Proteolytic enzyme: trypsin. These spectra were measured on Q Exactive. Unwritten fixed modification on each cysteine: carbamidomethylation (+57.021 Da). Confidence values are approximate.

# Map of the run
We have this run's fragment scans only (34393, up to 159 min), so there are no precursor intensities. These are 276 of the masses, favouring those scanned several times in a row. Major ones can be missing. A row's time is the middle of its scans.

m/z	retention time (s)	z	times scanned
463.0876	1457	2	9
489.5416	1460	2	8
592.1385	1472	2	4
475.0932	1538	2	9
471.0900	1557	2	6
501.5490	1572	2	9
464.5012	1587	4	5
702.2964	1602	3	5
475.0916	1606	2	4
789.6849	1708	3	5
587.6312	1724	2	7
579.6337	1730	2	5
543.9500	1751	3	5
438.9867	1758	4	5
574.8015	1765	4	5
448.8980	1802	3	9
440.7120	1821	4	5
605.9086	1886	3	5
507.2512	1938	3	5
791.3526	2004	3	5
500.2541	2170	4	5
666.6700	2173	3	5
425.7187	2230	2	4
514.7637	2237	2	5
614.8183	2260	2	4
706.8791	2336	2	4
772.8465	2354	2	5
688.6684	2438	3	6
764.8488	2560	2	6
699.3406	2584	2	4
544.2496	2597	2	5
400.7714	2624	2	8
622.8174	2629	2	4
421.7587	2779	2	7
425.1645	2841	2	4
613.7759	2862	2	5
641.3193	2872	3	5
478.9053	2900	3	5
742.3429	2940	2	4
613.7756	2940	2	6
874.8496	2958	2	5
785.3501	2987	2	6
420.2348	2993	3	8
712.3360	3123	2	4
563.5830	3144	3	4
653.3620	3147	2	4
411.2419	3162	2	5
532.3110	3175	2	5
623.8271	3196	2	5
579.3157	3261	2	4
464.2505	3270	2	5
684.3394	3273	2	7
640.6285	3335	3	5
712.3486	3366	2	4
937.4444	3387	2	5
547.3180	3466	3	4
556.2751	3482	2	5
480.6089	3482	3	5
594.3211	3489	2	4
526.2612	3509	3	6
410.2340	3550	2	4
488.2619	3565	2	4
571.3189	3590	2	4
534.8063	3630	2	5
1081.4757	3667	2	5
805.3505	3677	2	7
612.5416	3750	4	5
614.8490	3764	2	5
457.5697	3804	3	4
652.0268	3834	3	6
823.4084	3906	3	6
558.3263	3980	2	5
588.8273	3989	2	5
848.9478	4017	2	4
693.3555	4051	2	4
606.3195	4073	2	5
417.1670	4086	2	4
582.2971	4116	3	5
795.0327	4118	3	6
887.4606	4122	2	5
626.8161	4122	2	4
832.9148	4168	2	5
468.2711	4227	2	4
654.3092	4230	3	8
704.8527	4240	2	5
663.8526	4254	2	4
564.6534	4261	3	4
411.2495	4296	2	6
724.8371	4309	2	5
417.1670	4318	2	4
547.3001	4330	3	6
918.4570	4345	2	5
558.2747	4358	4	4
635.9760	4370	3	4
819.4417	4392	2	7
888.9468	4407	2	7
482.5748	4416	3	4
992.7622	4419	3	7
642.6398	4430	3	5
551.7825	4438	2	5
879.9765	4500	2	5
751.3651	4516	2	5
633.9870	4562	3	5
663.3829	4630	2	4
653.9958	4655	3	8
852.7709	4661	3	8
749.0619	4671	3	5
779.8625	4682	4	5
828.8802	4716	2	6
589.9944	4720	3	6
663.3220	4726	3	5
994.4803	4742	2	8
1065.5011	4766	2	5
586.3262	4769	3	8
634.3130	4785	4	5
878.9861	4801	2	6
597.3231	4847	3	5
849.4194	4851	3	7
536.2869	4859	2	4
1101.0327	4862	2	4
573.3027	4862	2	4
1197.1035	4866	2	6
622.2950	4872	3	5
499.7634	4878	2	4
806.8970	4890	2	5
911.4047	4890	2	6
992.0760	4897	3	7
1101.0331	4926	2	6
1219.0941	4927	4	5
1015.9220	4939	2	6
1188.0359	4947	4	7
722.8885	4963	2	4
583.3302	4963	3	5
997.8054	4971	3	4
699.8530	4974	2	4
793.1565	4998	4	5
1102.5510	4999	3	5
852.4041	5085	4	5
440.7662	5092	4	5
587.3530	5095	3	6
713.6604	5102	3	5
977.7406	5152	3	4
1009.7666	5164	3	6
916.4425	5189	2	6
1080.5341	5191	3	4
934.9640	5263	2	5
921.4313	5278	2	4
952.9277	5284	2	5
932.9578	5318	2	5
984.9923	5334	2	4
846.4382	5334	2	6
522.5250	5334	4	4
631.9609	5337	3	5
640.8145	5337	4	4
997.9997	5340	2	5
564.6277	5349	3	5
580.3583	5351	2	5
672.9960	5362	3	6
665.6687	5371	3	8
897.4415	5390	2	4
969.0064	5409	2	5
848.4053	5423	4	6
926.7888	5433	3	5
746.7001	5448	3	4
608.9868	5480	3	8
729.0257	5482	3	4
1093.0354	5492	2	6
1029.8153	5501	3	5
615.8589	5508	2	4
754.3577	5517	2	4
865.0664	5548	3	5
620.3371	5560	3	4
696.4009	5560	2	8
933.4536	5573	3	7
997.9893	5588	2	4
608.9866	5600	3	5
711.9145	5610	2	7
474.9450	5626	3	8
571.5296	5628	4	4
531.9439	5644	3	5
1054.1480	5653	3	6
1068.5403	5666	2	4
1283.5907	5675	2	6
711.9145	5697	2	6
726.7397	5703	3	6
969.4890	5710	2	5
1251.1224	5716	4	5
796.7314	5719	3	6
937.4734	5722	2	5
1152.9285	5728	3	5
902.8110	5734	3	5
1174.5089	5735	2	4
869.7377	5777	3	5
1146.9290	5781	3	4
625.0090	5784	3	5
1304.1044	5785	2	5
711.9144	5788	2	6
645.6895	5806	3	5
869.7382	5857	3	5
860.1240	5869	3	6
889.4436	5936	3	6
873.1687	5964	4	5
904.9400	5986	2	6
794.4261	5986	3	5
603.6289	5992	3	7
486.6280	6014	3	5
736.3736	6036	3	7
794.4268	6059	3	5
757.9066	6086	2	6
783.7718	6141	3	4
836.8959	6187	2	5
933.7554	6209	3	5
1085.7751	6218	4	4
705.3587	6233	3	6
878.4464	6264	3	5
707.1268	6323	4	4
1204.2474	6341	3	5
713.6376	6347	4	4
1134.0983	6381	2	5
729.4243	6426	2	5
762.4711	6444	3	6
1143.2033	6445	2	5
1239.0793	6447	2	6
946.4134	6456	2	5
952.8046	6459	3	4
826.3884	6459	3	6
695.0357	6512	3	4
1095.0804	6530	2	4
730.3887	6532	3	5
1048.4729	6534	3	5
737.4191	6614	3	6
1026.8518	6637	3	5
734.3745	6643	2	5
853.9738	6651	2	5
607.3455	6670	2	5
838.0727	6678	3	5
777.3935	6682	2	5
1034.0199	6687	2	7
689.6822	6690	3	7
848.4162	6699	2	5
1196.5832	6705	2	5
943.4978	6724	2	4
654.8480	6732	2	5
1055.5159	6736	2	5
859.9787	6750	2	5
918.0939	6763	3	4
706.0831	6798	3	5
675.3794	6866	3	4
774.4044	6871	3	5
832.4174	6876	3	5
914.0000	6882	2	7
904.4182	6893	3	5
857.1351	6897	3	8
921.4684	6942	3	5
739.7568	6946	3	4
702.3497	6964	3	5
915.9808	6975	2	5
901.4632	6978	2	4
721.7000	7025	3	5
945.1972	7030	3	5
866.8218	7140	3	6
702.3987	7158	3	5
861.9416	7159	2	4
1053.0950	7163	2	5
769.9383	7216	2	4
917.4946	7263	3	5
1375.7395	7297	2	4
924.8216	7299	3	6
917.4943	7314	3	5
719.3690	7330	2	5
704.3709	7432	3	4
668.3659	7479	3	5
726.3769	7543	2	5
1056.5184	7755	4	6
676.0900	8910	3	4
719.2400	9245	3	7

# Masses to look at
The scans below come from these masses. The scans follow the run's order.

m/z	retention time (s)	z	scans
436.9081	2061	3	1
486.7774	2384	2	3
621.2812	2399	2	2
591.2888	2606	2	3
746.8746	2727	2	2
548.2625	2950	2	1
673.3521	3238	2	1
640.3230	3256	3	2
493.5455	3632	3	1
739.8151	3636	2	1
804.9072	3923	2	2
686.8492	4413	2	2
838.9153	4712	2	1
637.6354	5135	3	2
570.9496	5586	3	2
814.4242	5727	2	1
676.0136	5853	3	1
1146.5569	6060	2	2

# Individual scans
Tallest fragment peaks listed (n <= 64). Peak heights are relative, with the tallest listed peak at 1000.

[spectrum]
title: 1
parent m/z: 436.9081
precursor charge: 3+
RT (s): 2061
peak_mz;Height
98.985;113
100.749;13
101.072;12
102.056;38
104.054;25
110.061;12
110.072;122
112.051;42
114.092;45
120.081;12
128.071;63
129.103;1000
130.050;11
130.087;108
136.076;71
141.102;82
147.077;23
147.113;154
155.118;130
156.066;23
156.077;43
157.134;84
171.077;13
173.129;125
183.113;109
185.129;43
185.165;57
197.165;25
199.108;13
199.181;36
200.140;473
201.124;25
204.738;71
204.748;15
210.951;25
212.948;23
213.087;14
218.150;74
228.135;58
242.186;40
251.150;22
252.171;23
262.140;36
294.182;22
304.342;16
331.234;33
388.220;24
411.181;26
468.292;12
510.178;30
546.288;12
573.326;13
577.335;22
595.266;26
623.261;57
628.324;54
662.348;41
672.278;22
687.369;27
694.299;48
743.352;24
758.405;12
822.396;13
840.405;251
Proposed peptide: NIIKPDCHLAK (prob. 0.99)
Fragment assignments:
- 147.113: y1
- 218.150: y2
- 331.234: y3
- 468.292: y4
- 628.324: y5
- 743.352: y6
- 840.405: y7
- 228.135: b2
- 546.288: b9++
- 129.103: y1-H2O
- 130.087: y1-NH3
- 201.124: y2-NH3
- 822.396: y7-H2O
- 200.140: a2
- 411.181: internal CHL
- 510.178: internal PDCH
- 623.261: internal PDCHL
- 694.299: internal PDCHLA
- 110.072: H immonium

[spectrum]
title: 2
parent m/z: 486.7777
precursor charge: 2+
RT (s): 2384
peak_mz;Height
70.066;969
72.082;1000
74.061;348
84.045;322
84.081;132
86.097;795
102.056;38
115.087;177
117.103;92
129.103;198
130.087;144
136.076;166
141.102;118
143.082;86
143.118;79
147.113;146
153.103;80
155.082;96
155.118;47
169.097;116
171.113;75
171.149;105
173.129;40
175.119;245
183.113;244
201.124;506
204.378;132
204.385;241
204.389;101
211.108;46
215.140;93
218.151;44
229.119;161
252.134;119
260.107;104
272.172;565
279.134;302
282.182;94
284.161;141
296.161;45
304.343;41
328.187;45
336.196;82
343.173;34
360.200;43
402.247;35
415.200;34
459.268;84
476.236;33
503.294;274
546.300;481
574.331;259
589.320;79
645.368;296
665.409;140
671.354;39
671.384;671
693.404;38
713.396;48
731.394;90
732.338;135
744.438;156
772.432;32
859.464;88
Proposed peptide: LSTPATLNR (prob. 0.99)
Fragment assignments:
- 175.119: y1
- 402.247: y3
- 503.294: y4
- 574.331: y5
- 671.384: y6
- 336.196: y6++
- 772.432: y7
- 859.464: y8
- 201.124: b2
- 183.113: b2-H2O
- 284.161: b3-H2O
- 173.129: a2
- 70.066: P immonium
- 74.061: T immonium
- 86.097: L/I immonium

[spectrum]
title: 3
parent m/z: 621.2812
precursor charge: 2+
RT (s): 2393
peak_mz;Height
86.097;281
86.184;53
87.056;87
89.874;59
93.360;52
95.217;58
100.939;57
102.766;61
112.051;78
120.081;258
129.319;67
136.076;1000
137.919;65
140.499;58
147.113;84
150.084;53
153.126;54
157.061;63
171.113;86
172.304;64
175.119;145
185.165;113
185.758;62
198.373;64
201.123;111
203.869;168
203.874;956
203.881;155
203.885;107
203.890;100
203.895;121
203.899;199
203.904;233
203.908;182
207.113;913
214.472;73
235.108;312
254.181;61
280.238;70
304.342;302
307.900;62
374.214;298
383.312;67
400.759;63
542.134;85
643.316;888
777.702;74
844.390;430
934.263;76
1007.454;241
Proposed peptide: unidentified

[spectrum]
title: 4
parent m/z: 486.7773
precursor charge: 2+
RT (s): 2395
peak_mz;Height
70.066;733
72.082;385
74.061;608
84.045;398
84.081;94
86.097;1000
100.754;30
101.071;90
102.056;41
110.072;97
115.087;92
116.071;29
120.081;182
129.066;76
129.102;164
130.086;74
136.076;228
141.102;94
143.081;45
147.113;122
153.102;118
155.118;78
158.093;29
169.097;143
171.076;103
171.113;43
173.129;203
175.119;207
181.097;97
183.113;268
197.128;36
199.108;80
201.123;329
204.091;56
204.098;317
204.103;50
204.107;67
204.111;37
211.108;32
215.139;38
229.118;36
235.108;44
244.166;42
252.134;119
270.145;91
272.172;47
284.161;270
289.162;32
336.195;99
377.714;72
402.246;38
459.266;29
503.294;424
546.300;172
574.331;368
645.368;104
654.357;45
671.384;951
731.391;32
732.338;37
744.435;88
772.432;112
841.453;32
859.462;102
Same precursor as scan 2 and at about the same time. Shared peaks include scan 2's y1, y3, y4, y5, y6, y6++, y7 and y8.
Proposed peptide: LSTPATLNR (prob. 0.99)
Fragment assignments:
- 175.119: y1
- 289.162: y2
- 402.246: y3
- 503.294: y4
- 574.331: y5
- 671.384: y6
- 336.195: y6++
- 772.432: y7
- 859.462: y8
- 201.123: b2
- 158.093: y1-NH3
- 654.357: y6-NH3
- 377.714: y7-H2O++
- 841.453: y8-H2O
- 183.113: b2-H2O
- 284.161: b3-H2O
- 173.129: a2
- 141.102: internal PA-CO
- 169.097: internal PA
- 171.113: internal TP-CO
- 181.097: internal TP-H2O
- 197.128: internal TL-H2O
- 199.108: internal TP
- 215.139: internal TL
- 252.134: internal TPA-H2O
- 270.145: internal TPA
- 70.066: P immonium
- 74.061: T immonium
- 86.097: L/I immonium

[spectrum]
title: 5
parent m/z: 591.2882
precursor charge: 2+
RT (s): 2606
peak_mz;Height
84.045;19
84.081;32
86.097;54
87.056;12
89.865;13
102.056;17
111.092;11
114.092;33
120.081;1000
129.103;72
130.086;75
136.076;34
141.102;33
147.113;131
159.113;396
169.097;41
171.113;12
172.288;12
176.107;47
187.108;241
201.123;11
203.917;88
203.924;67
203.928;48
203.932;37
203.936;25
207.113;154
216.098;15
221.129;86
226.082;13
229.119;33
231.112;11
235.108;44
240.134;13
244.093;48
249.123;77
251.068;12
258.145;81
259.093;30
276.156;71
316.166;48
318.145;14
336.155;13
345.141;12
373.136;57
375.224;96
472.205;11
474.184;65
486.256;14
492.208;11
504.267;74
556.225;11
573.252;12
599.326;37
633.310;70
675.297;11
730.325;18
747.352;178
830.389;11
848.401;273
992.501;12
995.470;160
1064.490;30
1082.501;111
Proposed peptide: VSFTNEEVEK (prob. 0.99)
Fragment assignments:
- 147.113: y1
- 276.156: y2
- 375.224: y3
- 504.267: y4
- 633.310: y5
- 747.352: y6
- 848.401: y7
- 995.470: y8
- 1082.501: y9
- 187.108: b2
- 129.103: y1-H2O
- 130.086: y1-NH3
- 258.145: y2-H2O
- 486.256: y4-H2O
- 730.325: y6-NH3
- 830.389: y7-H2O
- 1064.490: y9-H2O
- 169.097: b2-H2O
- 316.166: b3-H2O
- 159.113: a2
- 201.123: internal EV-CO
- 207.113: internal SF-CO
- 216.098: internal TN
- 221.129: internal FT-CO
- 226.082: internal NE-H2O
- 229.119: internal EV
- 231.112: internal FT-H2O
- 235.108: internal SF
- 244.093: internal NE
- 249.123: internal FT
- 259.093: internal EE
- 318.145: internal SFT-H2O
- 336.155: internal SFT
- 345.141: internal TNE
- 373.136: internal NEE
- 472.205: internal NEEV
- 474.184: internal TNEE
- 492.208: internal FTNE
- 84.045: E-H2O immonium
- 84.081: K-NH3 immonium
- 87.056: N immonium
- 102.056: E immonium
- 120.081: F immonium

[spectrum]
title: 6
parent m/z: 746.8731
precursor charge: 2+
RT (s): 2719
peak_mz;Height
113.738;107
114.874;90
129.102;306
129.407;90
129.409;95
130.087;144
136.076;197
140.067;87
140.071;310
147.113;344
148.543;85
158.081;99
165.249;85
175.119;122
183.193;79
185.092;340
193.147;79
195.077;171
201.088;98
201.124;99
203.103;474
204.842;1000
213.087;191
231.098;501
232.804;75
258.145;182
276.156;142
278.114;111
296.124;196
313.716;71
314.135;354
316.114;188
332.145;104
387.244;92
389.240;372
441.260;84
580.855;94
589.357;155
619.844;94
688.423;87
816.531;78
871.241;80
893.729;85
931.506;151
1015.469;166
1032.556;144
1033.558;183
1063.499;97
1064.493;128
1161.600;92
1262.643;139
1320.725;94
Proposed peptide: ETTETNEVTVIEK (prob. 0.99)
Fragment assignments:
- 147.113: y1
- 276.156: y2
- 389.240: y3
- 589.357: y5
- 688.423: y6
- 931.506: y8
- 1032.556: y9
- 1161.600: y10
- 1262.643: y11
- 231.098: b2
- 332.145: b3
- 129.102: y1-H2O
- 130.087: y1-NH3
- 258.145: y2-H2O
- 213.087: b2-H2O
- 314.135: b3-H2O
- 203.103: a2
- 1033.558: y9 isotope

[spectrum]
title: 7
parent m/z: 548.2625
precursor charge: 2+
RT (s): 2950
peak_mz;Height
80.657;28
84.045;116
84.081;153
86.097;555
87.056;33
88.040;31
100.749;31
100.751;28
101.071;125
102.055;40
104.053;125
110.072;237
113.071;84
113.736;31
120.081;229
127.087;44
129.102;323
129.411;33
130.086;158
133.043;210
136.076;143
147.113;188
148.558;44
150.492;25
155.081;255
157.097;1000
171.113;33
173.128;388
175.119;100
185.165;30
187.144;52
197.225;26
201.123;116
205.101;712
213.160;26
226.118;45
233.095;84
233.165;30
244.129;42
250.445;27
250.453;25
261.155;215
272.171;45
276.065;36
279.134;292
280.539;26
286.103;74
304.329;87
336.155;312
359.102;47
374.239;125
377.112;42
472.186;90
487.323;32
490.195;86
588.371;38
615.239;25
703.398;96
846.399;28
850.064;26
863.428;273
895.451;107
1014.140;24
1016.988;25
Proposed peptide: TMCDTLLNK (prob. 0.99)
Fragment assignments:
- 147.113: y1
- 261.155: y2
- 374.239: y3
- 487.323: y4
- 588.371: y5
- 703.398: y6
- 863.428: y7
- 233.095: b2
- 129.102: y1-H2O
- 130.086: y1-NH3
- 244.129: y2-NH3
- 846.399: y7-NH3
- 205.101: a2
- 359.102: internal CDT-H2O
- 377.112: internal CDT
- 490.195: internal CDTL
- 84.081: K-NH3 immonium
- 86.097: L/I immonium
- 87.056: N immonium
- 88.040: D immonium
- 104.053: M immonium
- 133.043: C(cam) immonium

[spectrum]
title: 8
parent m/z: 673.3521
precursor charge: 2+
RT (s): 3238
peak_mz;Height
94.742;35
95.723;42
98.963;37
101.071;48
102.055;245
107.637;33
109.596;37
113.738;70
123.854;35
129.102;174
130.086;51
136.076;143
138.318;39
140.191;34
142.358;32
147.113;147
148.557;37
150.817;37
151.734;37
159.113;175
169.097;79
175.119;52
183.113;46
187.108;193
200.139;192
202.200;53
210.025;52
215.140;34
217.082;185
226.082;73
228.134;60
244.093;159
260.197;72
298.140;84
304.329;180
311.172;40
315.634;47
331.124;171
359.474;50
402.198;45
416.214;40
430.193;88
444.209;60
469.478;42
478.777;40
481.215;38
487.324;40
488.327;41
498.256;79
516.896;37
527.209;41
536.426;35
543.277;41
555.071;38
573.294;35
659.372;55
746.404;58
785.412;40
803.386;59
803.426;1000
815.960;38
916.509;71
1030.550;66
Proposed peptide: VSENIGSGDNLLK (prob. 0.99)
Fragment assignments:
- 147.113: y1
- 260.197: y2
- 487.324: y4
- 659.372: y6
- 746.404: y7
- 803.426: y8
- 916.509: y9
- 1030.550: y10
- 187.108: b2
- 430.193: b4
- 543.277: b5
- 129.102: y1-H2O
- 130.086: y1-NH3
- 785.412: y8-H2O
- 169.097: b2-H2O
- 298.140: b3-H2O
- 159.113: a2
- 402.198: a4
- 200.139: internal NI-CO
- 217.082: internal SE
- 226.082: internal EN-H2O
- 228.134: internal NI
- 244.093: internal EN
- 331.124: internal SEN
- 444.209: internal SENI
- 102.055: E immonium

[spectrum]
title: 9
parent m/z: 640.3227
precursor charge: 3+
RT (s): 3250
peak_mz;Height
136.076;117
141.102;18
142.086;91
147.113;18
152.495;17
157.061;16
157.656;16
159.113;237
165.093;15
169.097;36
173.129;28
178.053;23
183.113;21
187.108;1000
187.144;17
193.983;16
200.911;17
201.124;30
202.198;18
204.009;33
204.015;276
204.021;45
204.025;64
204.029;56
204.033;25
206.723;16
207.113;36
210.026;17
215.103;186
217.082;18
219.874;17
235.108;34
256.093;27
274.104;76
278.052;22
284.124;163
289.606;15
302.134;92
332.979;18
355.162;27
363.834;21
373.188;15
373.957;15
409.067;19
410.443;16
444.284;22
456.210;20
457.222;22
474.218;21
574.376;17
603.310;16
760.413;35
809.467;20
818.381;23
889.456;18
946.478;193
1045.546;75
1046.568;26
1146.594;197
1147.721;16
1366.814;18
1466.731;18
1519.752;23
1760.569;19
Proposed peptide: DVSVGDTVTVGQ(deam)CRPLSK (prob. 0.98)
Fragment assignments:
- 147.113: y1
- 444.284: y4
- 760.413: y6
- 889.456: y7
- 946.478: y8
- 1045.546: y9
- 1146.594: y10
- 215.103: b2
- 302.134: b3
- 284.124: b3-H2O
- 187.108: a2
- 173.129: internal TV-CO
- 183.113: internal TV-H2O
- 201.124: internal TV
- 217.082: internal DT
- 256.093: internal GDT-H2O
- 274.104: internal GDT

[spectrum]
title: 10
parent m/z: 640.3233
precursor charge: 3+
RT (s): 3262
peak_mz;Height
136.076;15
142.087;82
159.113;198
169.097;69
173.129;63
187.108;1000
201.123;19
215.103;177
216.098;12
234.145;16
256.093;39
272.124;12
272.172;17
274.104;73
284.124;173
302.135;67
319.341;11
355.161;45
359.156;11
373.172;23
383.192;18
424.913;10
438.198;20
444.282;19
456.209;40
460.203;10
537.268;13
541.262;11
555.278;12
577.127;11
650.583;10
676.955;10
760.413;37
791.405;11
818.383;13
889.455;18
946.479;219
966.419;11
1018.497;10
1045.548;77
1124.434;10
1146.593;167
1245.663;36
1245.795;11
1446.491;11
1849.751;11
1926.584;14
Same precursor as scan 9 and at about the same time. The peaks in common include scan 9's b2, b3, y4, y6, y7, y8, y9 and y10.
Proposed peptide: DVSVGDTVTVGQ(deam)CRPLSK (prob. 0.99)
Fragment assignments:
- 234.145: y2
- 444.282: y4
- 760.413: y6
- 889.455: y7
- 946.479: y8
- 1045.548: y9
- 1146.593: y10
- 1245.663: y11
- 215.103: b2
- 302.135: b3
- 284.124: b3-H2O
- 383.192: b4-H2O
- 187.108: a2
- 173.129: internal TV-CO
- 201.123: internal TV
- 256.093: internal GDT-H2O
- 272.124: internal VGD
- 274.104: internal GDT
- 359.156: internal SVGD
- 373.172: internal VGDT

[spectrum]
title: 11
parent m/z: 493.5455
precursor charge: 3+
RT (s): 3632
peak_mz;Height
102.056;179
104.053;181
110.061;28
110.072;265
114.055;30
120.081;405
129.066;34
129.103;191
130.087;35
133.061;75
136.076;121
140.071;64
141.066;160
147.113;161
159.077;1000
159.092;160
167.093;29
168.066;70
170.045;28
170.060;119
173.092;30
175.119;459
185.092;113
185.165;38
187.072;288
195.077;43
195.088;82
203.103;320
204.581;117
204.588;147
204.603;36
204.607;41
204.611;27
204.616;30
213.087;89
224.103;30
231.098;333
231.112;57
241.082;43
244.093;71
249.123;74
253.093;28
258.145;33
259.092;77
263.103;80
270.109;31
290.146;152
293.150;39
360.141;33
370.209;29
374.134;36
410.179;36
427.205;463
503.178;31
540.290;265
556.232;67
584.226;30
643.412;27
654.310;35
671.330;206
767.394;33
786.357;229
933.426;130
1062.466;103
Proposed peptide: DATEEFDMLHDR (prob. 0.99)
Fragment assignments:
- 175.119: y1
- 290.146: y2
- 427.205: y3
- 540.290: y4
- 671.330: y5
- 786.357: y6
- 933.426: y7
- 1062.466: y8
- 187.072: b2
- 410.179: y3-NH3
- 654.310: y5-NH3
- 270.109: b3-H2O
- 159.077: a2
- 173.092: internal AT
- 203.103: internal TE-CO
- 213.087: internal TE-H2O
- 231.098: internal TE
- 241.082: internal EE-H2O
- 253.093: internal HD
- 259.092: internal EE
- 263.103: internal FD
- 360.141: internal TEE
- 102.056: E immonium
- 104.053: M immonium
- 110.072: H immonium
- 120.081: F immonium

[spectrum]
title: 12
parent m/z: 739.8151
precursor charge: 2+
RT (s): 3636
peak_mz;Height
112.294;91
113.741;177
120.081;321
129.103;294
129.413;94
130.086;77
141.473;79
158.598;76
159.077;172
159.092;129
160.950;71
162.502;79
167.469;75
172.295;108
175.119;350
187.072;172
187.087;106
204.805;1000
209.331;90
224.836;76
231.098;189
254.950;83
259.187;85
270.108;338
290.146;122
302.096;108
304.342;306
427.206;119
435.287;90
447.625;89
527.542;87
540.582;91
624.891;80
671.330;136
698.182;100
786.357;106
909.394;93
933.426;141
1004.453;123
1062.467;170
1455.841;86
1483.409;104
The same neutral mass as scan 11, at another charge and at about the same time. Recurring here: scan 11's b2, y1, y2, y3, y5, y6, y7 and y8.
Proposed peptide: DATEEFDMLHDR (prob. 0.99)
Fragment assignments:
- 175.119: y1
- 290.146: y2
- 427.206: y3
- 671.330: y5
- 786.357: y6
- 933.426: y7
- 1062.467: y8
- 187.072: b2
- 270.108: b3-H2O
- 159.077: a2
- 120.081: F immonium

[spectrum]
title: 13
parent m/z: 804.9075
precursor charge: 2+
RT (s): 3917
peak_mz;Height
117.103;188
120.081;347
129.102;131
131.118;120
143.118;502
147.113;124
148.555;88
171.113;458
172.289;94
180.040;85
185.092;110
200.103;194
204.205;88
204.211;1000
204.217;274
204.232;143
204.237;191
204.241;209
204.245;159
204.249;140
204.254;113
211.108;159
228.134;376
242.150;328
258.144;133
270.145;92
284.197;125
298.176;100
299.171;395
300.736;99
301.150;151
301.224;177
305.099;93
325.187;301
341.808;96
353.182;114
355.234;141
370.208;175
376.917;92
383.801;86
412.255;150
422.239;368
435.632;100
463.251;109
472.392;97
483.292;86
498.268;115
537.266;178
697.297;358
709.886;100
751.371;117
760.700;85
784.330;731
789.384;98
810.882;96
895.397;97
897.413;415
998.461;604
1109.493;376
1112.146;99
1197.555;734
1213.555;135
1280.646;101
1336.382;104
Proposed peptide: LGIQAQTLSCDFQK (prob. 0.99)
Fragment assignments:
- 147.113: y1
- 422.239: y3
- 537.266: y4
- 697.297: y5
- 784.330: y6
- 897.413: y7
- 998.461: y8
- 1197.555: y10
- 171.113: b2
- 284.197: b3
- 412.255: b4
- 483.292: b5
- 129.102: y1-H2O
- 258.144: y2-NH3
- 1109.493: y9-NH3
- 143.118: a2
- 200.103: internal QA
- 242.150: internal IQ
- 299.171: internal GIQ
- 301.150: internal AQT
- 370.208: internal GIQA
- 120.081: F immonium

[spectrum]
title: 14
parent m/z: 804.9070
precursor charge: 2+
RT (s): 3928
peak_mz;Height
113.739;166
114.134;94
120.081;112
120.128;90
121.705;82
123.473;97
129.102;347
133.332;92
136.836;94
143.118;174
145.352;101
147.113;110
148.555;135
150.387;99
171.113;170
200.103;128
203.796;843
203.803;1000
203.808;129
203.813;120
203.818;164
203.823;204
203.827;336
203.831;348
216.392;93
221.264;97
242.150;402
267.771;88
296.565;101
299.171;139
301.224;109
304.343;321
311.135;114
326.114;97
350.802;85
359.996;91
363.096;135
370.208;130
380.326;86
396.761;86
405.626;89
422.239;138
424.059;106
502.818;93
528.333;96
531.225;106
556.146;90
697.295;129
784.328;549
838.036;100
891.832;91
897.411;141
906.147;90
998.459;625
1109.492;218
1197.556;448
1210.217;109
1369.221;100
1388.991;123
Same precursor as scan 13 and at about the same time. Shared peaks include scan 13's b2, y1, y3, y5, y6, y7, y8 and y10.
Proposed peptide: LGIQAQTLSCDFQK (prob. 0.98)
Fragment assignments:
- 147.113: y1
- 422.239: y3
- 697.295: y5
- 784.328: y6
- 897.411: y7
- 998.459: y8
- 1197.556: y10
- 171.113: b2
- 129.102: y1-H2O
- 1109.492: y9-NH3
- 143.118: a2
- 299.171: internal GIQ
- 363.096: internal SCD
- 370.208: internal GIQA
- 120.081: F immonium

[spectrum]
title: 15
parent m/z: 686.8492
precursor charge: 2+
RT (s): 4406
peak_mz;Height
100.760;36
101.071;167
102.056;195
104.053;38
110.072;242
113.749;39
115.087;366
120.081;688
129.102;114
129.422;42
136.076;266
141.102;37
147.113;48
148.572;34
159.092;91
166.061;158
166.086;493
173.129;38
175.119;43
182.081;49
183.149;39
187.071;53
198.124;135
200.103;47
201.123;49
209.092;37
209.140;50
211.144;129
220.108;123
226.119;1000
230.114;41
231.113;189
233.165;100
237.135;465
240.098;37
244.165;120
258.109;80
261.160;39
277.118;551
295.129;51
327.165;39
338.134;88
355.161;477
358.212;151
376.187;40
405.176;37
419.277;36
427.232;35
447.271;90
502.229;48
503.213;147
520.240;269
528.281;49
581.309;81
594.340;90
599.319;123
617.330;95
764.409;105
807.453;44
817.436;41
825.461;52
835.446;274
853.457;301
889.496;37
Proposed peptide: VHPLFSTAPQEF (prob. 0.99)
Fragment assignments:
- 166.086: y1
- 295.129: y2
- 520.240: y4
- 237.135: b2
- 447.271: b4
- 594.340: b5
- 853.457: b8
- 427.232: b8++
- 277.118: y2-H2O
- 405.176: y3-H2O
- 502.229: y4-H2O
- 503.213: y4-NH3
- 764.409: b7-H2O
- 835.446: b8-H2O
- 209.140: a2
- 419.277: a4
- 825.461: a8
- 183.149: internal PL-CO
- 198.124: internal PQ-CO
- 211.144: internal PL
- 226.119: internal PQ
- 230.114: internal QE-CO
- 233.165: internal LF-CO
- 240.098: internal QE-H2O
- 258.109: internal QE
- 261.160: internal LF
- 355.161: internal PQE
- 358.212: internal PLF
- 617.330: internal PLFSTA
- 101.071: Q immonium
- 102.056: E immonium
- 110.072: H immonium
- 120.081: F immonium

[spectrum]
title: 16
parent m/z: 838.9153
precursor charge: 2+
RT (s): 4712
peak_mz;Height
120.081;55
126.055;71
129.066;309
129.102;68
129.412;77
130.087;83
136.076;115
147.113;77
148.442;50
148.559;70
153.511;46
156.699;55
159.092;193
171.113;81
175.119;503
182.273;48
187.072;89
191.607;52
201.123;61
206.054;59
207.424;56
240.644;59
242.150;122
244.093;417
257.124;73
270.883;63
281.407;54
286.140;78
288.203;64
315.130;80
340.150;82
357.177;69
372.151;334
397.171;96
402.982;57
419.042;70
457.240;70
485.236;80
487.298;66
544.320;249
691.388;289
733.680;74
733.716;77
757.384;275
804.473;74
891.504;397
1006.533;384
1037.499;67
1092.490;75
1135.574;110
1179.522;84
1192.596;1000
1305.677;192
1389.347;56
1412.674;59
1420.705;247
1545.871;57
Proposed peptide: GAQDLGEDSLFGQALR (prob. 0.99)
Fragment assignments:
- 175.119: y1
- 288.203: y2
- 487.298: y4
- 544.320: y5
- 691.388: y6
- 804.473: y7
- 891.504: y8
- 1006.533: y9
- 1135.574: y10
- 1192.596: y11
- 1305.677: y12
- 1420.705: y13
- 129.066: b2
- 257.124: b3
- 372.151: b4
- 485.236: b5
- 457.240: a5
- 171.113: internal LG
- 187.072: internal GE
- 201.123: internal SL
- 244.093: internal QD
- 286.140: internal DLG
- 315.130: internal AQD
- 357.177: internal QDL
- 120.081: F immonium

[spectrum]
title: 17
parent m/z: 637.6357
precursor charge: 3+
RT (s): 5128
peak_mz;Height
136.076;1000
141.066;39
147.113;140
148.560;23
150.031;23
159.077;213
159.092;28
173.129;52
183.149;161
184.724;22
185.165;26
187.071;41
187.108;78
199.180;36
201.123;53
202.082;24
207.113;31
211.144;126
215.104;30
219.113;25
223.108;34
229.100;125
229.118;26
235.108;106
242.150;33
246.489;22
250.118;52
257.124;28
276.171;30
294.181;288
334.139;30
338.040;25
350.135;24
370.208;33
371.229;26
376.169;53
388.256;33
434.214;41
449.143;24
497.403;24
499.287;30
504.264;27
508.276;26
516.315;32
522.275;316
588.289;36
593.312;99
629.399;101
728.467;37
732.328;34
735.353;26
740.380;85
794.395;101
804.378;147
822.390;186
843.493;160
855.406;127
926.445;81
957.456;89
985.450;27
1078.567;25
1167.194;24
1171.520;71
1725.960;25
Proposed peptide: NYRPGFSYADFAPMFK (prob. 0.99)
Fragment assignments:
- 147.113: y1
- 294.181: y2
- 522.275: y4
- 593.312: y5
- 740.380: y6
- 855.406: y7
- 926.445: y8
- 434.214: b3
- 588.289: b5
- 735.353: b6
- 822.390: b7
- 985.450: b8
- 1171.520: b10
- 276.171: y2-H2O
- 504.264: y4-H2O
- 804.378: b7-H2O
- 250.118: a2
- 794.395: a7
- 957.456: a8
- 159.077: internal AD-CO
- 187.071: internal AD
- 207.113: internal FS-CO
- 219.113: internal FA
- 229.100: internal PM
- 235.108: internal FS
- 334.139: internal ADF
- 350.135: internal YAD
- 376.169: internal PMF
- 136.076: Y immonium

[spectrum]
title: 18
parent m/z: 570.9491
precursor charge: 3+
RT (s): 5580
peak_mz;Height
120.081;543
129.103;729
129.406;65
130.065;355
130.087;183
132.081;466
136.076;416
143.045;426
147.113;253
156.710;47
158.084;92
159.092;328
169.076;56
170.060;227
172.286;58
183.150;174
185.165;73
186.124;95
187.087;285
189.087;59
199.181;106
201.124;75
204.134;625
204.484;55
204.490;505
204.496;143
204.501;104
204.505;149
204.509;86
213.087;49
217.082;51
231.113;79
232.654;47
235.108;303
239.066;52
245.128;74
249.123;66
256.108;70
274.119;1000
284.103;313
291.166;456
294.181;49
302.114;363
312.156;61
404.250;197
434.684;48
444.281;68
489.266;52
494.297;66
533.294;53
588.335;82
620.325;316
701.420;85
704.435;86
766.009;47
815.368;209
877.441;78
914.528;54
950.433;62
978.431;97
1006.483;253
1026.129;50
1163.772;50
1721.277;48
Proposed peptide: DWELRDYLSELSGK (prob. 0.98)
Fragment assignments:
- 147.113: y1
- 204.134: y2
- 291.166: y3
- 404.250: y4
- 533.294: y5
- 620.325: y6
- 302.114: b2
- 815.368: b6
- 978.431: b7
- 129.103: y1-H2O
- 130.087: y1-NH3
- 186.124: y2-H2O
- 284.103: b2-H2O
- 274.119: a2
- 950.433: a7
- 189.087: internal SE-CO
- 201.124: internal LS
- 217.082: internal SE
- 136.076: Y immonium
- 159.092: W immonium

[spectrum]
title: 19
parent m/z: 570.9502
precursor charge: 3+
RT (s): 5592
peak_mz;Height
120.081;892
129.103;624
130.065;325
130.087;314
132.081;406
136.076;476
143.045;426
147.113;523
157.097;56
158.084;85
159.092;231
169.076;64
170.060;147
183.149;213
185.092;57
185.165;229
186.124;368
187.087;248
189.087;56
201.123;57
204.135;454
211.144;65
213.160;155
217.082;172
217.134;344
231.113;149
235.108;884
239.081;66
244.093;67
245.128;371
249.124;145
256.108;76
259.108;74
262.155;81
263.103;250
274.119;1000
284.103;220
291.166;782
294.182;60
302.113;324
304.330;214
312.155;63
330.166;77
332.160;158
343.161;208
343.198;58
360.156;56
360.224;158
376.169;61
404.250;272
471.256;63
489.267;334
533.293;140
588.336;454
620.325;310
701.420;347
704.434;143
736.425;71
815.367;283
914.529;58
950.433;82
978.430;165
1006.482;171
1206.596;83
The same precursor as scan 18 and at about the same time. Shared peaks include scan 18's b6, b7, y1, y2, y3, y4, y5 and y6.
Proposed peptide: DWELRDYLSELSGK (prob. 0.99)
Fragment assignments:
- 147.113: y1
- 204.135: y2
- 291.166: y3
- 404.250: y4
- 533.293: y5
- 620.325: y6
- 302.113: b2
- 815.367: b6
- 978.430: b7
- 129.103: y1-H2O
- 130.087: y1-NH3
- 186.124: y2-H2O
- 284.103: b2-H2O
- 274.119: a2
- 950.433: a7
- 312.155: internal LSE-H2O
- 330.166: internal LSE
- 136.076: Y immonium
- 159.092: W immonium

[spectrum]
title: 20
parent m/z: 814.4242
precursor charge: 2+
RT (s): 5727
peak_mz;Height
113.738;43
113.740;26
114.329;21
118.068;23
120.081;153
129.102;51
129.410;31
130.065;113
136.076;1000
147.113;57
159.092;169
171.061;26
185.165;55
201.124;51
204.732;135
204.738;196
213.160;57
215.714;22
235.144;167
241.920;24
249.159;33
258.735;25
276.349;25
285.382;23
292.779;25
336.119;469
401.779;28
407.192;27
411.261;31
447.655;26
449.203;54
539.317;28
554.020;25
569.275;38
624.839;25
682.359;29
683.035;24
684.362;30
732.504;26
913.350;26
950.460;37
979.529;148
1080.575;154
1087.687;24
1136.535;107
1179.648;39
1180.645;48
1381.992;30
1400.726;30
Proposed peptide: DGYLVTPSILQYMK (prob. 0.99)
Fragment assignments:
- 147.113: y1
- 569.275: y4
- 682.359: y5
- 979.529: y8
- 1080.575: y9
- 1179.648: y10
- 336.119: b3
- 449.203: b4
- 129.102: y1-H2O
- 185.165: internal LV-CO
- 201.124: internal VT
- 213.160: internal LV
- 411.261: internal LVTP
- 539.317: internal PSILQ
- 136.076: Y immonium
- 1180.645: y10 isotope

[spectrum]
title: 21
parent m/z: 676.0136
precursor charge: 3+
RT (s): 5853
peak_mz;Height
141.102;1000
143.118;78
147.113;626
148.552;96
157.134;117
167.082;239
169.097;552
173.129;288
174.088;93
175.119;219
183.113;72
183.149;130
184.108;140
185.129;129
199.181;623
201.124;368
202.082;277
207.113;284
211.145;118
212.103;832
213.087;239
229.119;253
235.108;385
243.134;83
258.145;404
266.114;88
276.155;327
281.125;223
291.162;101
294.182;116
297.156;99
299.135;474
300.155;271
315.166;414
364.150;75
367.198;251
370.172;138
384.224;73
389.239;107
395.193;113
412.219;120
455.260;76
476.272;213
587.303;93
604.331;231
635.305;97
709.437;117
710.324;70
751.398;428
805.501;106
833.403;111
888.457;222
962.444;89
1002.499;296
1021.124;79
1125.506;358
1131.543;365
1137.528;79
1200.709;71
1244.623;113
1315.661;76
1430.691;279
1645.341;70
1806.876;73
Proposed peptide: APNSLLDALENHFQSLEK (prob. 0.99)
Fragment assignments:
- 147.113: y1
- 276.155: y2
- 389.239: y3
- 476.272: y4
- 604.331: y5
- 751.398: y6
- 888.457: y7
- 1002.499: y8
- 1131.543: y9
- 1244.623: y10
- 1315.661: y11
- 1430.691: y12
- 169.097: b2
- 370.172: b4
- 258.145: y2-H2O
- 587.303: y5-NH3
- 367.198: y6-H2O++
- 266.114: b3-NH3
- 141.102: a2
- 157.134: internal AL-CO
- 173.129: internal SL-CO
- 174.088: internal NS-CO
- 183.113: internal SL-H2O
- 184.108: internal PN-CO
- 185.129: internal AL
- 201.124: internal SL
- 202.082: internal NS
- 212.103: internal PN
- 229.119: internal LD
- 243.134: internal LE
- 281.125: internal PNS-H2O
- 297.156: internal NSL-H2O
- 299.135: internal PNS
- 300.155: internal LDA
- 315.166: internal NSL
- 412.219: internal PNSL

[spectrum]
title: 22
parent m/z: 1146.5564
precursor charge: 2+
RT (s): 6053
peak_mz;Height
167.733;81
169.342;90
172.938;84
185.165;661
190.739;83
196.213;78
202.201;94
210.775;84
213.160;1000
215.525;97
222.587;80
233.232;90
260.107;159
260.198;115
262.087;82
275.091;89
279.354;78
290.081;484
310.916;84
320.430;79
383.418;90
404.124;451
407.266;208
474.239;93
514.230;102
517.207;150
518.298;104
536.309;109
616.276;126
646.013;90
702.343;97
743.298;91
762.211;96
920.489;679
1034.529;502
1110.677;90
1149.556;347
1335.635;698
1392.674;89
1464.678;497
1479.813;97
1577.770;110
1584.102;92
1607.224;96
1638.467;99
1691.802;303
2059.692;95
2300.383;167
Proposed peptide: VLVCENLEWDNPTWEFLK (prob. 0.99)
Fragment assignments:
- 260.198: y2
- 407.266: y3
- 536.309: y4
- 920.489: y7
- 1034.529: y8
- 1149.556: y9
- 1335.635: y10
- 1464.678: y11
- 1577.770: y12
- 1691.802: y13
- 213.160: b2
- 518.298: y4-H2O
- 185.165: a2
- 260.107: internal VC
- 262.087: internal CE-CO
- 290.081: internal CE
- 404.124: internal CEN
- 514.230: internal PTWE
- 517.207: internal CENL

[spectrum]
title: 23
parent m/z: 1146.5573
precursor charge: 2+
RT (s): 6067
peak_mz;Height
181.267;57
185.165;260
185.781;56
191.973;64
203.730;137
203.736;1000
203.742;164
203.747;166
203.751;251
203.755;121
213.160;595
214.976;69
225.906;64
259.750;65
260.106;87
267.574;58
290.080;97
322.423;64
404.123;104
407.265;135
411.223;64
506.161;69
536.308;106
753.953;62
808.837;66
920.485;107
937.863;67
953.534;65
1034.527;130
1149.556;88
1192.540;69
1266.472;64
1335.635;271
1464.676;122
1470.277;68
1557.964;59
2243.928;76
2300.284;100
The same precursor as scan 22 and at about the same time. The peaks in common include scan 22's b2, y3, y4, y7, y8, y9, y10 and y11.
Proposed peptide: VLVCENLEWDNPTWEFLK (prob. 0.90)
Fragment assignments:
- 407.265: y3
- 536.308: y4
- 920.485: y7
- 1034.527: y8
- 1149.556: y9
- 1335.635: y10
- 1464.676: y11
- 213.160: b2
- 185.165: a2
- 404.123: internal CEN

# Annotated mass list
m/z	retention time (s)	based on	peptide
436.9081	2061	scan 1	NIIKPDCHLAK
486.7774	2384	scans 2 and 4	LSTPATLNR
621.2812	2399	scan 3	unassigned
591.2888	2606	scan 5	VSFTNEEVEK
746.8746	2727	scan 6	ETTETNEVTVIEK
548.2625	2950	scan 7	TMCDTLLNK
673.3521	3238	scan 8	VSENIGSGDNLLK
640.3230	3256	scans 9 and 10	DVSVGDTVTVGQ(deam)CRPLSK
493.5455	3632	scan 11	DATEEFDMLHDR
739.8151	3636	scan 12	DATEEFDMLHDR
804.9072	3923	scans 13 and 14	LGIQAQTLSCDFQK
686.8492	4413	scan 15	VHPLFSTAPQEF
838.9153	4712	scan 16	GAQDLGEDSLFGQALR
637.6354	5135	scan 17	NYRPGFSYADFAPMFK
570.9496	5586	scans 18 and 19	DWELRDYLSELSGK
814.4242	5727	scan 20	DGYLVTPSILQYMK
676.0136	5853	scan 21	APNSLLDALENHFQSLEK
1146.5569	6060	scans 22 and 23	VLVCENLEWDNPTWEFLK